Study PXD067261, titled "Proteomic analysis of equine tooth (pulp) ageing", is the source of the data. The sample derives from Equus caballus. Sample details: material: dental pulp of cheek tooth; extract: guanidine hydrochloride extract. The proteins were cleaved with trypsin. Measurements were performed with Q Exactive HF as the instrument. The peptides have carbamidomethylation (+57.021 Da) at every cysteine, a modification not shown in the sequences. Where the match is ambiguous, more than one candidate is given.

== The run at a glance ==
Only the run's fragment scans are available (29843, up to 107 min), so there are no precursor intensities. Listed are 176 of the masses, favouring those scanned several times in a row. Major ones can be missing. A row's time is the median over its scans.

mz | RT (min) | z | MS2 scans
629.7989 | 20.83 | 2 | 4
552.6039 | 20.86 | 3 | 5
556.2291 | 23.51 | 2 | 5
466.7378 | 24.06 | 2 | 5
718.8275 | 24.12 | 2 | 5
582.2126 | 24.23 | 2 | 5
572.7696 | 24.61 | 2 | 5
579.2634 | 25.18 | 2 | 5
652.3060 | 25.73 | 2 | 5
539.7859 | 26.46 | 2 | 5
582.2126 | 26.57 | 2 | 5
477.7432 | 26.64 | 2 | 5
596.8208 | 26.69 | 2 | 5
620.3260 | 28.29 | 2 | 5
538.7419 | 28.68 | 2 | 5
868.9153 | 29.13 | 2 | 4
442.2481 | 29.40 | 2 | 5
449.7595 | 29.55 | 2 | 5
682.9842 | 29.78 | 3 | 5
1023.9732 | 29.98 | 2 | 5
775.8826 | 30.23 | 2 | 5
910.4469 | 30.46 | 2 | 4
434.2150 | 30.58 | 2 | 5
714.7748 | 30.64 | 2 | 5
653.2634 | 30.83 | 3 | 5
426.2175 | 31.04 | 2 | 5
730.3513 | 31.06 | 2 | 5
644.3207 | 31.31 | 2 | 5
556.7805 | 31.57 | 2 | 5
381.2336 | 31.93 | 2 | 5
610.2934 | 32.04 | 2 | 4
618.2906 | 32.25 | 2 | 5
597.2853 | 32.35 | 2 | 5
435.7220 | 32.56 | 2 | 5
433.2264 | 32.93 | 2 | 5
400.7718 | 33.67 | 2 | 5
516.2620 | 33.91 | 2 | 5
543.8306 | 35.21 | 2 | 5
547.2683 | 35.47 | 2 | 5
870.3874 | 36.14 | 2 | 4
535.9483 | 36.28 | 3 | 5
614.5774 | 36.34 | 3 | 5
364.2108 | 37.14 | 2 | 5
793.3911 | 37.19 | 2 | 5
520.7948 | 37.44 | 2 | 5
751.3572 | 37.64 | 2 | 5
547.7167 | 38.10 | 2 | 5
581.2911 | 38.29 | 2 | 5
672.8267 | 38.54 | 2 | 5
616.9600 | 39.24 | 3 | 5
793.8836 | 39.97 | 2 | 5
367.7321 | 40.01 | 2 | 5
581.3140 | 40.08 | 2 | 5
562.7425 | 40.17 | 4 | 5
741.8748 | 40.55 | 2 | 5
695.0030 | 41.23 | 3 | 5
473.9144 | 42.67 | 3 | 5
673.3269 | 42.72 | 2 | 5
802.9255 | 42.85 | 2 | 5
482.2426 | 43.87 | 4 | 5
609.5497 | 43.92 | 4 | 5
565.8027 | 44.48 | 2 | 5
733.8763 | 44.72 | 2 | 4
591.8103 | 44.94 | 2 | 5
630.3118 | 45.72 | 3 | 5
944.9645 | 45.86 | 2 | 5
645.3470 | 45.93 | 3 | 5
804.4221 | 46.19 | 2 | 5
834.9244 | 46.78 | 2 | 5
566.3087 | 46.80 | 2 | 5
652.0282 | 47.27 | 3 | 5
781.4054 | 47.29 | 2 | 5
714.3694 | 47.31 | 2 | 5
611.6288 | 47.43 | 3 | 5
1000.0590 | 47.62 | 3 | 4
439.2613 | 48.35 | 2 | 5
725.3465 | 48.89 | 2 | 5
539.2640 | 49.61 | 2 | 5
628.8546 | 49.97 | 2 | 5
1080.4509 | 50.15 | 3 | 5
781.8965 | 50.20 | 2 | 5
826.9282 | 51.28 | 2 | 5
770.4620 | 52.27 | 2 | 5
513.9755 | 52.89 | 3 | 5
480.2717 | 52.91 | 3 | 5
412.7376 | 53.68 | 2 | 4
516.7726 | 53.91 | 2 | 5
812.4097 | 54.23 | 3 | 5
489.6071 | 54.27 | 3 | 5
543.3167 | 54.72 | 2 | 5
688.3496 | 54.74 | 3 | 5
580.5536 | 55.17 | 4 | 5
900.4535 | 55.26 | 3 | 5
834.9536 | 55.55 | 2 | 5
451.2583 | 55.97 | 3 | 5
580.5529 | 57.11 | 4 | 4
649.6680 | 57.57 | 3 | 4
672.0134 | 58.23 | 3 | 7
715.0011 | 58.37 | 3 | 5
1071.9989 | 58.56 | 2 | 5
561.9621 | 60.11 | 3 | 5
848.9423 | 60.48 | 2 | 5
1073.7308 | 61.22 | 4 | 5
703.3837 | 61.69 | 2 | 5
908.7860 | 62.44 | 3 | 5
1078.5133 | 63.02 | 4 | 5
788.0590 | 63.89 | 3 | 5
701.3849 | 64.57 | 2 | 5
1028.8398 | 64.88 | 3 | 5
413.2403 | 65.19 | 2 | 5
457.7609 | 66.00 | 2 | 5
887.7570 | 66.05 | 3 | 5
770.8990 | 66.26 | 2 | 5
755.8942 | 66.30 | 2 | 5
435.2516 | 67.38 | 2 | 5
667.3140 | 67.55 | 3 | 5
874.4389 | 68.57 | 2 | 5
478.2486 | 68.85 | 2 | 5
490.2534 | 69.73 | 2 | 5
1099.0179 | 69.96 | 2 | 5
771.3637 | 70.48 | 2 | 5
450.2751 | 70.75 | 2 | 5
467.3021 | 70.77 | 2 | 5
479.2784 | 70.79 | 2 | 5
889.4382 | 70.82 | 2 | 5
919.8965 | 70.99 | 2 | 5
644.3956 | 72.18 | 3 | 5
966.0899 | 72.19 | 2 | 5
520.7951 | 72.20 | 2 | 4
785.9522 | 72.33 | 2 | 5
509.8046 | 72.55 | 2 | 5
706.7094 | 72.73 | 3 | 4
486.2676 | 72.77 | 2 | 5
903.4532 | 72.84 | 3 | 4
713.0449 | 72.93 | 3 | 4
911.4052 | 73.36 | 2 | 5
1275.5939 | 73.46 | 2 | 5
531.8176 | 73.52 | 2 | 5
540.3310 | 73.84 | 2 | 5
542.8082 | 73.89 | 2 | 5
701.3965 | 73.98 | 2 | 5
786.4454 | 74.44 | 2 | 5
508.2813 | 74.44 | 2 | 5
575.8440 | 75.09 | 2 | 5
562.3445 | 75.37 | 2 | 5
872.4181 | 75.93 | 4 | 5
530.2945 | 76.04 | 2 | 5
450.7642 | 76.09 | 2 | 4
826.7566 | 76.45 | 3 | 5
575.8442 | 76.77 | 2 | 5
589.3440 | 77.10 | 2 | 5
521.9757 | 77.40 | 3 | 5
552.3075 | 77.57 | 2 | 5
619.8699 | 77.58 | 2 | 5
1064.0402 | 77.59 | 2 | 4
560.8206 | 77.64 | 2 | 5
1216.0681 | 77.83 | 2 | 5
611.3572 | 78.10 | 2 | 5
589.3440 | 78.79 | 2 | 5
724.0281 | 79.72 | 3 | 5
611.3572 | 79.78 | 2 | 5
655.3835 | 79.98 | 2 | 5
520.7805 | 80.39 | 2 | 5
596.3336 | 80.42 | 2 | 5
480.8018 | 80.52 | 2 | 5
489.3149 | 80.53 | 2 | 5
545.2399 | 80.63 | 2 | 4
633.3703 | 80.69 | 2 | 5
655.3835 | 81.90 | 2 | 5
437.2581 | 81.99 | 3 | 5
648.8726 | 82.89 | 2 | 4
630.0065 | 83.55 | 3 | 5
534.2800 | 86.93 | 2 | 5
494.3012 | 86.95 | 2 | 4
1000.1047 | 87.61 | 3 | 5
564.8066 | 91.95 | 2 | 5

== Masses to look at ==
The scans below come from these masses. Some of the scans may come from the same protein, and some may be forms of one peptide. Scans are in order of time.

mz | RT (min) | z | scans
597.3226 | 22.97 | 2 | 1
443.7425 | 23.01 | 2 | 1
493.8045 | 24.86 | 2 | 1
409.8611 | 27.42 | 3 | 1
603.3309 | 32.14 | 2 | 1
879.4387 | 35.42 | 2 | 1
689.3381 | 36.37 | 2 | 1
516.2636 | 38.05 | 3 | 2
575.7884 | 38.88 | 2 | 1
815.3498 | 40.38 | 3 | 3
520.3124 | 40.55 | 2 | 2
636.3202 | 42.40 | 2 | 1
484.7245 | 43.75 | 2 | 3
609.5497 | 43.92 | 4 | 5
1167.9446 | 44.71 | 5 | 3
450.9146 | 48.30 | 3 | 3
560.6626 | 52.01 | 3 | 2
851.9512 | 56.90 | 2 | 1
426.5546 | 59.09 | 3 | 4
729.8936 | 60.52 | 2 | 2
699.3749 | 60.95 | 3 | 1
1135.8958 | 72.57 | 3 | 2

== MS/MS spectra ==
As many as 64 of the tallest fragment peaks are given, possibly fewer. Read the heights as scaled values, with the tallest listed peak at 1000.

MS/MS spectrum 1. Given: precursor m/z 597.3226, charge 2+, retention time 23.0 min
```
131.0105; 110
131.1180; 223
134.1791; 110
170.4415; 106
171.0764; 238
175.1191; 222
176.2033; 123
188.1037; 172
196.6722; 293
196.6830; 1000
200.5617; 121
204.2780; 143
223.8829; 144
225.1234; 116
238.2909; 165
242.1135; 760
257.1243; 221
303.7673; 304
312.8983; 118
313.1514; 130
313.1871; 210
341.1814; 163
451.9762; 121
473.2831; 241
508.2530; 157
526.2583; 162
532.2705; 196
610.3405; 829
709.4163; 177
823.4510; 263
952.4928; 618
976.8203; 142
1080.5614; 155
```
Fragment ions: 175.1191 [y1+]; 473.2831 [y4+]; 610.3405 [y5+]; 709.4163 [y6+]; 823.4510 [y7+]; 952.4928 [y8+]; 1080.5614 [y9+]; 532.2705 [y9-NH3++]; 225.1234 [b2-NH3+]
Candidate peptides:
- IQENVHNAIR, probability 99%

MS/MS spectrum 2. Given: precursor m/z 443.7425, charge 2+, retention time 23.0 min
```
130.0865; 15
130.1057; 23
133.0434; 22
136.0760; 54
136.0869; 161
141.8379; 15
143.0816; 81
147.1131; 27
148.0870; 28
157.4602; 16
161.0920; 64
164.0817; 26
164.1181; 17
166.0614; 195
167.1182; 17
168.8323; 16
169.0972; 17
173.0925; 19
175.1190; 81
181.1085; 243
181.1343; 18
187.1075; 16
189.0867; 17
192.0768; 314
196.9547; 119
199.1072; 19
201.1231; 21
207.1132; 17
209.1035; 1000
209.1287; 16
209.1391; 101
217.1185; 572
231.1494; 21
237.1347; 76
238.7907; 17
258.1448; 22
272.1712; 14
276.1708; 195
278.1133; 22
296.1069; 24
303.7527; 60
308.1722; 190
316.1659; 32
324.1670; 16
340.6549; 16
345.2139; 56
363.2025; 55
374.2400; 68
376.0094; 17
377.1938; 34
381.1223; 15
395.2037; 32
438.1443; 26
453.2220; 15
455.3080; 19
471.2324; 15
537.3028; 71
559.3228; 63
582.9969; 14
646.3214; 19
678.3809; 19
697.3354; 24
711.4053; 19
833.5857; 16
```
Fragment ions: 217.1185 [y2+]; 345.2139 [y3+]; 678.3809 [y6+]; 209.1035 [b2+]; 308.1722 [b3+]; 395.2037 [b4+]; 199.1072 [y2-H2O+]; 377.1938 [b4-H2O+]; 181.1085 [a2+]; 169.0972 [int VS-H2O]; 187.1075 [int VS]; 209.1391 [int HV-CO]; 237.1347 [int HV]; 276.1708 [int FK]; 324.1670 [int HVS]; 363.2025 [int SFK]; 471.2324 [int HVSF]
Candidate peptides:
- AHVSFKPT, probability 95%

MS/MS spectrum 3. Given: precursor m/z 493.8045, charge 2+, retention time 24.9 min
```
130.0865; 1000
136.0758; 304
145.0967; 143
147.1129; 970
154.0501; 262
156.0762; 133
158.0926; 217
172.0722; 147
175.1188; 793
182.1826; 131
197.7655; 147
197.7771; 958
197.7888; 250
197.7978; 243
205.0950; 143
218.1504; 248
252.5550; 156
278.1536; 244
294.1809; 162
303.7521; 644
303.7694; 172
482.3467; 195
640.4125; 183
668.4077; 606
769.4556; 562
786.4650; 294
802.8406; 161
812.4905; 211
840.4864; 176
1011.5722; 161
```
Fragment ions: 147.1129 [y1+]; 218.1504 [y2+]; 482.3467 [b4+]; 668.4077 [b6+]; 769.4556 [b7+]; 840.4864 [b8+]; 130.0865 [y1-NH3+]; 812.4905 [y8-H2O+]; 640.4125 [a6+]
Candidate peptides:
- RVLLGETAK, probability 95%

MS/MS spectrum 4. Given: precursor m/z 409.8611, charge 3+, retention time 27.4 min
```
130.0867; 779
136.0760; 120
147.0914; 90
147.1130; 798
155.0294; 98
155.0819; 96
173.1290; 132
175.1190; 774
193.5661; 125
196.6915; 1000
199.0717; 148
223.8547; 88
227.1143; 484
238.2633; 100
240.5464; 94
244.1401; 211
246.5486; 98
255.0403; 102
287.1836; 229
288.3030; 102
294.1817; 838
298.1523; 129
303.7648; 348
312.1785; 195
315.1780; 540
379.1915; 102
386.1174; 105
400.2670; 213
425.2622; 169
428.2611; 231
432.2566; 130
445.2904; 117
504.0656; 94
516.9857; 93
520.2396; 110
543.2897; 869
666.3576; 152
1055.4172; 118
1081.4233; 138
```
Fragment ions: 147.1130 [y1+]; 294.1817 [y2+]; 244.1401 [b2+]; 315.1780 [b3+]; 428.2611 [b4+]; 543.2897 [b5+]; 130.0867 [y1-NH3+]; 520.2396 [y4-H2O+]; 227.1143 [b2-NH3+]; 298.1523 [b3-NH3+]; 287.1836 [a3+]; 400.2670 [a4+]
Candidate peptides:
- SRALDM(+15.99)EDFK, probability 99%

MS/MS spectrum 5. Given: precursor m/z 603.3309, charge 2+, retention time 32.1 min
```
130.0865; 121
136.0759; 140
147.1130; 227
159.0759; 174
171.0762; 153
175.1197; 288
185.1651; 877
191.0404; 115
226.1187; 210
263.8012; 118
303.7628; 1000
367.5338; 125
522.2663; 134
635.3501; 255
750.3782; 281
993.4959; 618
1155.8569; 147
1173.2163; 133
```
Fragment ions: 147.1130 [y1+]; 522.2663 [y4+]; 635.3501 [y5+]; 750.3782 [y6+]; 993.4959 [y8+]; 130.0865 [y1-NH3+]; 185.1651 [a2+]
Candidate peptides:
- LVDKDLNNFK, probability 99%

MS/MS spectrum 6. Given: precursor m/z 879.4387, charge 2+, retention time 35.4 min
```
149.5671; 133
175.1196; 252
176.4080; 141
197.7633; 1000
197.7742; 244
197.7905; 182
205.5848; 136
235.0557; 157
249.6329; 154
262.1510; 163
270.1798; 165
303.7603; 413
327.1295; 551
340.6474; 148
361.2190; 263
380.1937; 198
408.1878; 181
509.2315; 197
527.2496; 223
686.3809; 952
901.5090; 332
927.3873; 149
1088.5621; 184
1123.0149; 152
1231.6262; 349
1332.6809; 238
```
Fragment ions: 175.1196 [y1+]; 262.1510 [y2+]; 361.2190 [y3+]; 686.3809 [y6+]; 901.5090 [y8+]; 1231.6262 [y12+]; 1332.6809 [y13+]; 327.1295 [b3+]; 527.2496 [b5+]; 408.1878 [b4-H2O+]; 509.2315 [b5-H2O+]
Candidate peptides:
- (-17.03)-QQSVTGSADSKPIDVSR, probability 99%

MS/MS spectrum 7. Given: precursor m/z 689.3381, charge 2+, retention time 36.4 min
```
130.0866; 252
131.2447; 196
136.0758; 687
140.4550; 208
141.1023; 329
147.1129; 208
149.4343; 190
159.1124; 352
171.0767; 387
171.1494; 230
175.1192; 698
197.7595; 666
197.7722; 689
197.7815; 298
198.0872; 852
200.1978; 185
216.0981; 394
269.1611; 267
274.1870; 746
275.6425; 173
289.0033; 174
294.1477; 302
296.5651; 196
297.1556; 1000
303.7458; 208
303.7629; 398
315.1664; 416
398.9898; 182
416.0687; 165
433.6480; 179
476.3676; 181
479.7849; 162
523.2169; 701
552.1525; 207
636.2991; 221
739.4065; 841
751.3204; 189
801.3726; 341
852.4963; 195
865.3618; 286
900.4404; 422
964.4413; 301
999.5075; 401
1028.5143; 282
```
Fragment ions: 147.1129 [y1+]; 294.1477 [y2+]; 523.2169 [y5+]; 636.2991 [y6+]; 751.3204 [y7+]; 865.3618 [y8+]; 964.4413 [y9+]; 216.0981 [b3+]; 315.1664 [b4+]; 130.0866 [y1-NH3+]; 801.3726 [y8-CH4SO+]; 900.4404 [y9-CH4SO+]; 999.5075 [y10-CH4SO+]; 198.0872 [b3-H2O+]; 297.1556 [b4-H2O+]
Candidate peptides:
- GASVVVNDLGGDM(+15.99)K, probability 99%

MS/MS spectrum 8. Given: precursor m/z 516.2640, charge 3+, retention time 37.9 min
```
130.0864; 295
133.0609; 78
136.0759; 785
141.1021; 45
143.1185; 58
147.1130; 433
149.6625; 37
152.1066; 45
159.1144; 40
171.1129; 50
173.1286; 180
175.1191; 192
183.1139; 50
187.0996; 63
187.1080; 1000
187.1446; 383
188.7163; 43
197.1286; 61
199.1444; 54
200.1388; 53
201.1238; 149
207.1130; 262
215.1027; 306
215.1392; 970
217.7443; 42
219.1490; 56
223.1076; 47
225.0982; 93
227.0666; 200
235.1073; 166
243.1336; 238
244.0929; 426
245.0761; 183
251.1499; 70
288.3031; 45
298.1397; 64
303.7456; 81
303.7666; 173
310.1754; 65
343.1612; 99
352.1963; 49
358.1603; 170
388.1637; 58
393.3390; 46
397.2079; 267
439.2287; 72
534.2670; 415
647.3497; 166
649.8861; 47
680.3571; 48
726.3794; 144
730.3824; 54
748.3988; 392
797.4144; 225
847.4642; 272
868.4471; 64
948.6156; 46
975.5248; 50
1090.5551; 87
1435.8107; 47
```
Fragment ions: 147.1130 [y1+]; 310.1754 [y2+]; 397.2079 [y3+]; 534.2670 [y4+]; 647.3497 [y5+]; 748.3988 [y6+]; 847.4642 [y7+]; 975.5248 [y8+]; 1090.5551 [y9+]; 243.1336 [b2+]; 358.1603 [b3+]; 130.0864 [y1-NH3+]; 730.3824 [y6-H2O+]; 215.1392 [a2+]; 173.1286 [int VT-CO]; 183.1139 [int VT-H2O]; 187.1080 [int DV-CO]; 201.1238 [int VT]; 215.1027 [int DV]; 225.0982 [int HS]; 227.0666 [int ED-H2O]; 244.0929 [int DQ]; 245.0761 [int ED]; 251.1499 [int LH]; 343.1612 [int VDQ]; 352.1963 [int TLH]; 388.1637 [int HSY]; 439.2287 [int TLHS]; 136.0759 [imm Y]
Candidate peptides:
- LEDVDQVTLHSYK, probability 99%

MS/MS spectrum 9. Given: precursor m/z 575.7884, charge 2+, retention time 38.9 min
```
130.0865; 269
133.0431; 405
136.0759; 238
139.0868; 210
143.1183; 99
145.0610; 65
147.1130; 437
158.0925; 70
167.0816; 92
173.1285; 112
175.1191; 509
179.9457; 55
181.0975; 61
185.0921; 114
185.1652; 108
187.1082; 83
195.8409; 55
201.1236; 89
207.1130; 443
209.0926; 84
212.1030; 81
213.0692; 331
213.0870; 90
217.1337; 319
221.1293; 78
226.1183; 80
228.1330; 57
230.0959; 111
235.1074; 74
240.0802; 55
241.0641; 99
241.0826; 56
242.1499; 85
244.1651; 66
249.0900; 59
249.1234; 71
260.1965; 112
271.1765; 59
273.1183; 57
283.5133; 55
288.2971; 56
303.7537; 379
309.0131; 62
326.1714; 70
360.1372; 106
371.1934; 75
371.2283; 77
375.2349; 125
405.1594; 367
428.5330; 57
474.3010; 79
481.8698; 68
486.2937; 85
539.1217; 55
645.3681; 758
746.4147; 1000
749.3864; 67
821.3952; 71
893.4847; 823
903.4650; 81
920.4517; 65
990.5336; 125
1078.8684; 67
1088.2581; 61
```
Fragment ions: 175.1191 [y1+]; 375.2349 [y3+]; 474.3010 [y4+]; 645.3681 [y6+]; 746.4147 [y7+]; 893.4847 [y8+]; 990.5336 [y9+]; 405.1594 [b3+]; 158.0925 [y1-NH3+]; 271.1765 [y2-NH3+]; 240.0802 [b2-H2O+]; 133.0431 [a1+]; 230.0959 [a2+]; 173.1285 [int SI-CO]; 187.1082 [int VS]; 201.1236 [int SI]; 221.1293 [int FT-CO]; 249.1234 [int FT]; 273.1183 [int TGN]
Candidate peptides:
- CPFTGNVSIR, probability 99%

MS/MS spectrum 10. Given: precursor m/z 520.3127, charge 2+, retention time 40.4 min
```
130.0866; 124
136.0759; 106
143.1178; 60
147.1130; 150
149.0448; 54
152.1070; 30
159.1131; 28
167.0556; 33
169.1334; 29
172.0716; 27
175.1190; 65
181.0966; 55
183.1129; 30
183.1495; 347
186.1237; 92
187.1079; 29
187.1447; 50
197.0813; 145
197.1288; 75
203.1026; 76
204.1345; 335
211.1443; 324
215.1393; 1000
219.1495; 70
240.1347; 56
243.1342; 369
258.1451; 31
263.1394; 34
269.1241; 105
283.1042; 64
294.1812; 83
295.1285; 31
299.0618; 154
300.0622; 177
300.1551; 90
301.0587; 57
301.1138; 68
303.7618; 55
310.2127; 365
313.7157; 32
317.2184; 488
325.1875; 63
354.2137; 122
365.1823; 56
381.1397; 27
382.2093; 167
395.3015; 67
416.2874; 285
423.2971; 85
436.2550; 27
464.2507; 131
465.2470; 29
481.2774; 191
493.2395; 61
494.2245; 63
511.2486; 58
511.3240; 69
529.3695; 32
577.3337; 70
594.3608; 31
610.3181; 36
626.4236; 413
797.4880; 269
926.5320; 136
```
Fragment ions: 147.1130 [y1+]; 204.1345 [y2+]; 317.2184 [y3+]; 416.2874 [y4+]; 529.3695 [y5+]; 626.4236 [y6+]; 313.7157 [y6++]; 797.4880 [y8+]; 926.5320 [y9+]; 243.1342 [b2+]; 300.1551 [b3+]; 511.2486 [b5+]; 130.0866 [y1-NH3+]; 186.1237 [y2-H2O+]; 187.1079 [y2-NH3+]; 493.2395 [b5-H2O+]; 494.2245 [b5-NH3+]; 215.1393 [a2+]; 172.0716 [int GN]; 183.1495 [int PI-CO]; 211.1443 [int PI]; 269.1241 [int GNP]; 283.1042 [int EGN-H2O]; 301.1138 [int EGN]; 310.2127 [int PIV]; 325.1875 [int NPI]; 382.2093 [int GNPI]; 423.2971 [int PIVL]
Candidate peptides:
- LEGNPIVLGK, probability 99%

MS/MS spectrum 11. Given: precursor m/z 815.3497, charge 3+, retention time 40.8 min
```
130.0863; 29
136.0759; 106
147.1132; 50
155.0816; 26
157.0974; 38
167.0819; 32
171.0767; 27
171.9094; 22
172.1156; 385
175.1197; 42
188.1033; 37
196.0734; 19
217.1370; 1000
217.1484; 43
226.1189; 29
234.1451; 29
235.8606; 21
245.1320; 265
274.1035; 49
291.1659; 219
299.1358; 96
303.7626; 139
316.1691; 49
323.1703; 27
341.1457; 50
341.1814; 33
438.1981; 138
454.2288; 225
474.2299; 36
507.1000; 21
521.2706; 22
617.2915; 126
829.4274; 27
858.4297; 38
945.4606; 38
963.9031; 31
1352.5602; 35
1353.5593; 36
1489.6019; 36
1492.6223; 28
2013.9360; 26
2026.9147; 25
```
Fragment ions: 147.1132 [y1+]; 234.1451 [y2+]; 291.1659 [y3+]; 454.2288 [y4+]; 617.2915 [y5+]; 858.4297 [y8+]; 945.4606 [y9+]; 1352.5602 [y12+]; 1489.6019 [y13+]; 963.9031 [y17++]; 245.1320 [b2+]; 316.1691 [b3+]; 130.0863 [y1-NH3+]; 217.1370 [a2+]; 226.1189 [int PQ]; 274.1035 [int ADS]; 323.1703 [int PPQ]; 341.1457 [int PQD]; 438.1981 [int PPQD]; 136.0759 [imm Y]; 1353.5593 [y12+ isotope]
Candidate peptides:
- MLADSPPQDHSCCSGALYYGSK, probability 99%

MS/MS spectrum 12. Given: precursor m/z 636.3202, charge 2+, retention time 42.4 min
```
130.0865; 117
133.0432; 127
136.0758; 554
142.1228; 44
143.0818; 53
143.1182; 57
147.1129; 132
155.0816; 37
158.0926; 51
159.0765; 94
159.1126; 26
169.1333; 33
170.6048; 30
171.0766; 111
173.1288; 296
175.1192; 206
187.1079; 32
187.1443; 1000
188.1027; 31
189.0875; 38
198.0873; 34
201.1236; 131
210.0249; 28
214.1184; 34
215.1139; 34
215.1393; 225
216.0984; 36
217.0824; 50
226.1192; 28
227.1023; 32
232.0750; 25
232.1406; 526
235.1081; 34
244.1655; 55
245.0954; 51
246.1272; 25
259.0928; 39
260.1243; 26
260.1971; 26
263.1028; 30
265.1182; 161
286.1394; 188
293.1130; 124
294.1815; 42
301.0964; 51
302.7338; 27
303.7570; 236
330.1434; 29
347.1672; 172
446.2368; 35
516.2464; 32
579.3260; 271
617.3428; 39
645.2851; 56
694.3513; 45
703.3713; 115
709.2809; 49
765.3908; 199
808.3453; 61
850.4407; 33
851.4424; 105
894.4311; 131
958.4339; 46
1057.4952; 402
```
Fragment ions: 175.1192 [y1+]; 579.3260 [y4+]; 694.3513 [y5+]; 765.3908 [y6+]; 894.4311 [y7+]; 1057.4952 [y8+]; 215.1393 [b2+]; 158.0926 [y1-NH3+]; 187.1443 [a2+]; 265.1182 [int YE-CO]; 293.1130 [int YE]; 136.0758 [imm Y]
Candidate peptides:
- TIYEADLQYR, probability 99%

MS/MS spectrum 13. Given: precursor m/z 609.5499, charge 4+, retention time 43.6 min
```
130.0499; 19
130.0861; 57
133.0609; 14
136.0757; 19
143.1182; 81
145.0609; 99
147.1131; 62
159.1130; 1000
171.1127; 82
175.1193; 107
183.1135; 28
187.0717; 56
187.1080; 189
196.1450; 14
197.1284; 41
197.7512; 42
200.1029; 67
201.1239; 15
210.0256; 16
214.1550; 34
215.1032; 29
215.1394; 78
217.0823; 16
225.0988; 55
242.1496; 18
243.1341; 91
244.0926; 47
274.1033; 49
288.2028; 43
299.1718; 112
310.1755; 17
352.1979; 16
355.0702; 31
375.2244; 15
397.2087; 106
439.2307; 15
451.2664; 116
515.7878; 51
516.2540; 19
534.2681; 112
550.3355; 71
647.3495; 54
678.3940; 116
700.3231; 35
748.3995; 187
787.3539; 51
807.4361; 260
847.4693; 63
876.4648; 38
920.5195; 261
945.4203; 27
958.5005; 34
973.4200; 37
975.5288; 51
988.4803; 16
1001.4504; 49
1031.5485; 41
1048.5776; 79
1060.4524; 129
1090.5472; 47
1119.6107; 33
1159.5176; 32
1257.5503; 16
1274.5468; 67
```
Against scan 8, this peptide measures about 888.40 Da heavier. Recurring here: scan 8's y2+, y3+, y4+, y5+, y6+, y7+, y8+ and y9+.
Fragment ions: 147.1131 [y1+]; 310.1755 [y2+]; 397.2087 [y3+]; 534.2681 [y4+]; 647.3495 [y5+]; 748.3995 [y6+]; 847.4693 [y7+]; 975.5288 [y8+]; 1090.5472 [y9+]; 988.4803 [y17++]; 187.1080 [b2+]; 130.0861 [y1-NH3+]; 516.2540 [y4-H2O+]; 958.5005 [y8-NH3+]; 159.1130 [a2+]; 145.0609 [int SG]; 183.1135 [int VT-H2O]; 187.0717 [int GE]; 197.1284 [int TL-H2O]; 201.1239 [int VT]; 215.1032 [int DV]; 215.1394 [int TL]; 217.0823 [int ES]; 225.0988 [int HS]; 243.1341 [int LE]; 244.0926 [int DQ]; 274.1033 [int SGE]; 352.1979 [int TLH]; 439.2307 [int TLHS]; 451.2664 [int VTLH]; 136.0757 [imm Y]
Candidate peptides:
- SVSGESGERLEDVDQVTLHSYK, probability 99%

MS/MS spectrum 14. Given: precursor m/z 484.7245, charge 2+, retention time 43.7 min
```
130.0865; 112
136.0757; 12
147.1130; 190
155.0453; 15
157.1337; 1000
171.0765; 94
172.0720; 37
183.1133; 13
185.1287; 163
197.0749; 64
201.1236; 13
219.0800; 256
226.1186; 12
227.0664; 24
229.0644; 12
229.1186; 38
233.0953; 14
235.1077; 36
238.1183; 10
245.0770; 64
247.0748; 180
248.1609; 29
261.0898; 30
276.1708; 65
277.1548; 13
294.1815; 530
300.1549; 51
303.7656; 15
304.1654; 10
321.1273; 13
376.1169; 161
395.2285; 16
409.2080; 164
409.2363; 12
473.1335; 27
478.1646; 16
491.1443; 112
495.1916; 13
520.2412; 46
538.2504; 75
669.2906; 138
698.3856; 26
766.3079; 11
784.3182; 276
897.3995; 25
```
Fragment ions: 147.1130 [y1+]; 294.1815 [y2+]; 409.2080 [y3+]; 538.2504 [y4+]; 669.2906 [y5+]; 784.3182 [y6+]; 897.3995 [y7+]; 185.1287 [b2+]; 300.1549 [b3+]; 130.0865 [y1-NH3+]; 276.1708 [y2-H2O+]; 277.1548 [y2-NH3+]; 520.2412 [y4-H2O+]; 766.3079 [y6-H2O+]; 157.1337 [a2+]; 201.1236 [int LD-CO]; 219.0800 [int DM-CO]; 227.0664 [int ED-H2O]; 229.1186 [int LD]; 233.0953 [int ME-CO]; 245.0770 [int ED]; 247.0748 [int DM]; 261.0898 [int ME]; 376.1169 [int DME]; 491.1443 [int DMED]
Candidate peptides:
- ALDMEDFK, probability 99%

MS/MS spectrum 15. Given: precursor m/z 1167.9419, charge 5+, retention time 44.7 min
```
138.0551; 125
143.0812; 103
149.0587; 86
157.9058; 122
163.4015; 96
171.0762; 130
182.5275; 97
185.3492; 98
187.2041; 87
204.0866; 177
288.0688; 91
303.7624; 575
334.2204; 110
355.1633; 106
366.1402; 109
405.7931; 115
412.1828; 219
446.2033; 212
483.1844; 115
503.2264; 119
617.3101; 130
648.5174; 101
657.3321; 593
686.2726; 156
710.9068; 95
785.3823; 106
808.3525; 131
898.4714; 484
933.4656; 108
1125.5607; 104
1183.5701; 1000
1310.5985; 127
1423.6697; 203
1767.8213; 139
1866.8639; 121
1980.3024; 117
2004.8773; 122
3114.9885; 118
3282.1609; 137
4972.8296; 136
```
Fragment ions: none made
Candidate peptides: no confident match

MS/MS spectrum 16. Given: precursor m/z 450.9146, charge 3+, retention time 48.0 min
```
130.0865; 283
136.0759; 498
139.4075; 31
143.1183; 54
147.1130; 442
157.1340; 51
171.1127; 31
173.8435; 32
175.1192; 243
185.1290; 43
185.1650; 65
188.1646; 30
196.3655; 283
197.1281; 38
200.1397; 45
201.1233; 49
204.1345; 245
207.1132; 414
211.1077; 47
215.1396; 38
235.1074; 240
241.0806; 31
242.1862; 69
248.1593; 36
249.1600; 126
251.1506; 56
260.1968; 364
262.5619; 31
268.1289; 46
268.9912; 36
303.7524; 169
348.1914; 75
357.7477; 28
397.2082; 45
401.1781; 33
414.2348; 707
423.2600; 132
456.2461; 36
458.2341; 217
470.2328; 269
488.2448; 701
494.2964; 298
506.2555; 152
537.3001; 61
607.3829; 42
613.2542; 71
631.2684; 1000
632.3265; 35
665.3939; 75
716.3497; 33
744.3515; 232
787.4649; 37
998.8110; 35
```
Fragment ions: 147.1130 [y1+]; 260.1968 [y2+]; 423.2600 [y3+]; 494.2964 [y4+]; 607.3829 [y5+]; 631.2684 [b5+]; 744.3515 [b6+]; 130.0865 [y1-NH3+]; 242.1862 [y2-H2O+]; 613.2542 [b5-H2O+]; 348.1914 [int IAY]; 401.1781 [int RED]; 136.0759 [imm Y]
Candidate peptides:
- TEREDLIAYLK, probability 99%

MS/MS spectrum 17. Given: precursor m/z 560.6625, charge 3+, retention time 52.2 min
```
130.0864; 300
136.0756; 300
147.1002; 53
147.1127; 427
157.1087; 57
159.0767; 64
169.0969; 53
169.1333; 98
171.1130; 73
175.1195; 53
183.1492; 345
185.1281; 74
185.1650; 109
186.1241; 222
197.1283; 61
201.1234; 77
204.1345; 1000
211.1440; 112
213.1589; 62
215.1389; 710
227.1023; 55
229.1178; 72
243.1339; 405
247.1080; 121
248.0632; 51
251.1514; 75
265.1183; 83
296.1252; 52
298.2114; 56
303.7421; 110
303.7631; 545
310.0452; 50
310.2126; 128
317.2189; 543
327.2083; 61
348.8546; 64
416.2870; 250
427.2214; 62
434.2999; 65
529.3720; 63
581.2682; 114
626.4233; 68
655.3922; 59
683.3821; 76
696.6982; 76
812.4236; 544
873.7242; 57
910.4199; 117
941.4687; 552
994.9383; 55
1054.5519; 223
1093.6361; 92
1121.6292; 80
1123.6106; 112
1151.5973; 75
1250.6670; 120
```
Compared with scan 10, the neutral mass is about 640.35 Da heavier. Shared peaks include that scan's b2+, y1+, y2+, y3+, y4+, y5+ and y6+. Moved by the same mass: scan 10's b5+ to 1151.5973 (b10+ here).
Fragment ions: 147.1127 [y1+]; 204.1345 [y2+]; 317.2189 [y3+]; 416.2870 [y4+]; 529.3720 [y5+]; 626.4233 [y6+]; 243.1339 [b2+]; 1054.5519 [b9+]; 1151.5973 [b10+]; 130.0864 [y1-NH3+]; 186.1241 [y2-H2O+]; 215.1389 [a2+]; 1123.6106 [a10+]; 171.1130 [int LG]; 183.1492 [int PI-CO]; 185.1650 [int IV-CO]; 211.1440 [int PI]; 213.1589 [int IV]; 310.2126 [int PIV]
Candidate peptides:
- IEEIRLEGNPIVLGK, probability 99%

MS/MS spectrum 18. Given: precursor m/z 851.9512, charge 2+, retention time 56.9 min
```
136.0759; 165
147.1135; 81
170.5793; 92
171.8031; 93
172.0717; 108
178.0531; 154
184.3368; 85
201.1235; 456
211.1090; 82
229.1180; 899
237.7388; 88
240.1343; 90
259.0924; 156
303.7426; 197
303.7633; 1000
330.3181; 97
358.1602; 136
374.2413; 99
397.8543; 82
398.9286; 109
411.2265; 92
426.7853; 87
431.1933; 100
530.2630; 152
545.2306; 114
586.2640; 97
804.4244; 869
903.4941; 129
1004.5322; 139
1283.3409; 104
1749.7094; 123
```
Fragment ions: 147.1135 [y1+]; 374.2413 [y3+]; 804.4244 [y7+]; 903.4941 [y8+]; 1004.5322 [y9+]; 229.1180 [b2+]; 586.2640 [b5+]; 211.1090 [b2-H2O+]; 201.1235 [a2+]; 259.0924 [int EE]; 358.1602 [int EVE]; 431.1933 [int PEGF]; 530.2630 [int PEGFV]
Candidate peptides:
- VEVEEITVPEGFVQK, probability 98%

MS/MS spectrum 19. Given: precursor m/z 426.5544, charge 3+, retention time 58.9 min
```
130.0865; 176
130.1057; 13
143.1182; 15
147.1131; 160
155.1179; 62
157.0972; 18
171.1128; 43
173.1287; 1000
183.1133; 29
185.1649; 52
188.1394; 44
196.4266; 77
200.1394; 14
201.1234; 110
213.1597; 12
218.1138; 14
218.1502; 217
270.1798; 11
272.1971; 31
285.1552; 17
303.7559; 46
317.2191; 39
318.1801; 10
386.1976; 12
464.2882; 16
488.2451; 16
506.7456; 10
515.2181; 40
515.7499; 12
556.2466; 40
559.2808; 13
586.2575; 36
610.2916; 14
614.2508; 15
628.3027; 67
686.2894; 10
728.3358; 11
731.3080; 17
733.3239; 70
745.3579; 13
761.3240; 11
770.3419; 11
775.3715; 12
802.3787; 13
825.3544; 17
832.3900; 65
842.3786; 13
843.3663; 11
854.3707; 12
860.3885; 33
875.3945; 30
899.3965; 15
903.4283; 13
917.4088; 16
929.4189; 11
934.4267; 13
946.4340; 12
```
Fragment ions: none made
Candidate peptides: unidentified

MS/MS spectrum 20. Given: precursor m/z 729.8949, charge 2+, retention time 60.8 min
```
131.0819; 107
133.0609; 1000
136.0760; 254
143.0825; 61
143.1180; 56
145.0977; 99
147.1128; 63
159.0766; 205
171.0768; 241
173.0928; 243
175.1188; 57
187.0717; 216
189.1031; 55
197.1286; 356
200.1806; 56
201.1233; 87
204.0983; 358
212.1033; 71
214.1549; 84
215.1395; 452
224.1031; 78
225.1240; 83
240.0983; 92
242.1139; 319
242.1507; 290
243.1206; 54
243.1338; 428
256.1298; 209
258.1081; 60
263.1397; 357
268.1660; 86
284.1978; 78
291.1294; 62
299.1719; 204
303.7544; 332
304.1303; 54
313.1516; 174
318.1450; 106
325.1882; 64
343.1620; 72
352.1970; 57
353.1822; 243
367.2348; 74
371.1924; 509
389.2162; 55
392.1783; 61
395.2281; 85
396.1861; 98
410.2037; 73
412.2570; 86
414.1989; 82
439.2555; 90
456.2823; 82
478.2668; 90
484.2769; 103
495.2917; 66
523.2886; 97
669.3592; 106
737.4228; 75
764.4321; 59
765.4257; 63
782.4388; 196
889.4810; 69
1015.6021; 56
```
Fragment ions: 133.0609 [y1+]; 204.0983 [y2+]; 291.1294 [y3+]; 392.1783 [y4+]; 243.1338 [b2+]; 371.1924 [b3+]; 484.2769 [b4+]; 669.3592 [b6+]; 782.4388 [b7+]; 187.0717 [y2-NH3+]; 225.1240 [b2-H2O+]; 353.1822 [b3-H2O+]; 764.4321 [b7-H2O+]; 215.1395 [a2+]; 456.2823 [a4+]; 284.1978 [int GII]; 299.1719 [int LQG]; 412.2570 [int LQGI]
Candidate peptides:
- LEQLQGIITATSAN, probability 99%

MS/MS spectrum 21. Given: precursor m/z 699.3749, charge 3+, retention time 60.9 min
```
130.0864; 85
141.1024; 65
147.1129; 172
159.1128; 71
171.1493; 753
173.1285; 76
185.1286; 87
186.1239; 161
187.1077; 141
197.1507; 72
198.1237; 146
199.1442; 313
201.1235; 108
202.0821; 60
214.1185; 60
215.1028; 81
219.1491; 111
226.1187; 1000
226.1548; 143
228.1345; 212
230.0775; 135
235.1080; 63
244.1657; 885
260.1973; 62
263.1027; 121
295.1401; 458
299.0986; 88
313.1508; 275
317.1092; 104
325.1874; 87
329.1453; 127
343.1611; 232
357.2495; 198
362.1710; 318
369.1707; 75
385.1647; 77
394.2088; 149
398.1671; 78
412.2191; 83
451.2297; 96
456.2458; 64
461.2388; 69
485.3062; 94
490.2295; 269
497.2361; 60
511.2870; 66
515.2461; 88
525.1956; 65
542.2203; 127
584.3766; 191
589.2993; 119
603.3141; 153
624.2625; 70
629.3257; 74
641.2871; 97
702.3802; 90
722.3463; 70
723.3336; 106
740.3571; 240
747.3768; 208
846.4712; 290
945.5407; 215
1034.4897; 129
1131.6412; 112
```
Fragment ions: 147.1129 [y1+]; 244.1657 [y2+]; 357.2495 [y3+]; 485.3062 [y4+]; 584.3766 [y5+]; 846.4712 [y7+]; 945.5407 [y8+]; 1131.6412 [y10+]; 199.1442 [b2+]; 515.2461 [b5+]; 740.3571 [b7+]; 130.0864 [y1-NH3+]; 226.1548 [y2-H2O+]; 497.2361 [b5-H2O+]; 722.3463 [b7-H2O+]; 723.3336 [b7-NH3+]; 1034.4897 [b10-H2O+]; 171.1493 [a2+]; 295.1401 [int SPQ-H2O]; 299.0986 [int NN(+0.98)S-H2O]; 313.1508 [int SPQ]; 317.1092 [int NN(+0.98)S]; 329.1453 [int VNN(+0.98)]; 343.1611 [int DVQ]; 362.1710 [int VFD]; 412.2191 [int PQSV]; 451.2297 [int PQPQ]; 456.2458 [int DVQI]; 461.2388 [int VVFD]; 490.2295 [int FDVQ]; 511.2870 [int PQSVV]
Candidate peptides:
- VVNN(+0.98)SPQPQSVVFDVQIPK, probability 50%
- VVN(+0.98)NSPQPQSVVFDVQIPK, probability 45%

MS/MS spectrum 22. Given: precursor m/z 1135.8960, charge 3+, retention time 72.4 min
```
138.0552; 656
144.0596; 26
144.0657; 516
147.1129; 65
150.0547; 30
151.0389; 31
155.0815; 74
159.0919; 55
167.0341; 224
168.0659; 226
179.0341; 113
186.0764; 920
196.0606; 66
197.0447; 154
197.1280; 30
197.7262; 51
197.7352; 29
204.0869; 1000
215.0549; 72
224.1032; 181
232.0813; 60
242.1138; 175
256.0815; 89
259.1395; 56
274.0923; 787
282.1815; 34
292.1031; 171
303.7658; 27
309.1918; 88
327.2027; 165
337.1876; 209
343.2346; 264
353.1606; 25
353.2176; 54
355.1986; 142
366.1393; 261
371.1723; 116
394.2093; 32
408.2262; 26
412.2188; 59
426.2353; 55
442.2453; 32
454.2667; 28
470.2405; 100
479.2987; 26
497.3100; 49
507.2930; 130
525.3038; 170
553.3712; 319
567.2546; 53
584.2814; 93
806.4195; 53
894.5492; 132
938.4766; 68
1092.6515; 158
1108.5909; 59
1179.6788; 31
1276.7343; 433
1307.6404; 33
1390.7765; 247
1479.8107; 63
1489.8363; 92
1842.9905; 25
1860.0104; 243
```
Fragment ions: none made
Candidate peptides: no confident match

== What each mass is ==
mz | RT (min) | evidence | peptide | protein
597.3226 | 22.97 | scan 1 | IQENVHNAIR | ITIH3
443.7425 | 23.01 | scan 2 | AHVSFKPT | ITIH2
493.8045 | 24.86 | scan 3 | RVLLGETAK | RPS11
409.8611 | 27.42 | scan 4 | SRALDM(+15.99)EDFK | ITIH2
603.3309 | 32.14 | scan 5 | LVDKDLNNFK | ITIH3
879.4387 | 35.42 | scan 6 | (-17.03)-QQSVTGSADSKPIDVSR | AIMP1
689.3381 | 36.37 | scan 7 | GASVVVNDLGGDM(+15.99)K | HSD17B4
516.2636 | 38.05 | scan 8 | LEDVDQVTLHSYK | ITIH2
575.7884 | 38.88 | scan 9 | CPFTGNVSIR | RPS11
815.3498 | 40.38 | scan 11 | MLADSPPQDHSCCSGALYYGSK | ITIH2
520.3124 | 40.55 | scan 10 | LEGNPIVLGK | OGN
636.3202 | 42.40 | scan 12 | TIYEADLQYR | ITGA1
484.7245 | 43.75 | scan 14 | ALDMEDFK | ITIH2
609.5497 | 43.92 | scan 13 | SVSGESGERLEDVDQVTLHSYK | ITIH2
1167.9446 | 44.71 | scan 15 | unlabelled | -
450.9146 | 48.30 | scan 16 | TEREDLIAYLK | CYCS
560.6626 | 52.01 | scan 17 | IEEIRLEGNPIVLGK | OGN
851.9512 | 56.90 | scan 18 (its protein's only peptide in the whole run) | VEVEEITVPEGFVQK | FCSK (rests on one peptide)
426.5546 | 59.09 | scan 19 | unlabelled | -
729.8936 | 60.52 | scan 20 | LEQLQGIITATSAN | ITIH2
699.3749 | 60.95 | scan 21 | VVNN(+0.98)SPQPQSVVFDVQIPK (site uncertain) | ITIH2
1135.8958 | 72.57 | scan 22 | unlabelled | -

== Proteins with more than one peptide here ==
- Scans 1 and 5: 2 peptides of Inter-alpha-trypsin inhibitor heavy chain H3 (ITIH3, F7AE68). These scans cover residues 401-410 and 500-509 of its 884 residues.
- Scans 2, 4, 8, 11, 13, 14, 20 and 21: 8 peptides of Inter-alpha-trypsin inhibitor heavy chain 2 (ITIH2, F7DAF6). These scans cover residues 55-76, 94-112, 157-166, 247-254, 538-551 and 639-660 of its 946 residues.
- Scans 3 and 9: 2 peptides of Ribosomal protein S11 (RPS11, F7DU34). These scans cover residues 22-30 and 60-69 of its 156 residues.
- Scans 10 and 17: 2 peptides of Mimecan (OGN, F6PVJ6). These scans cover residues 285-299 of its 316 residues.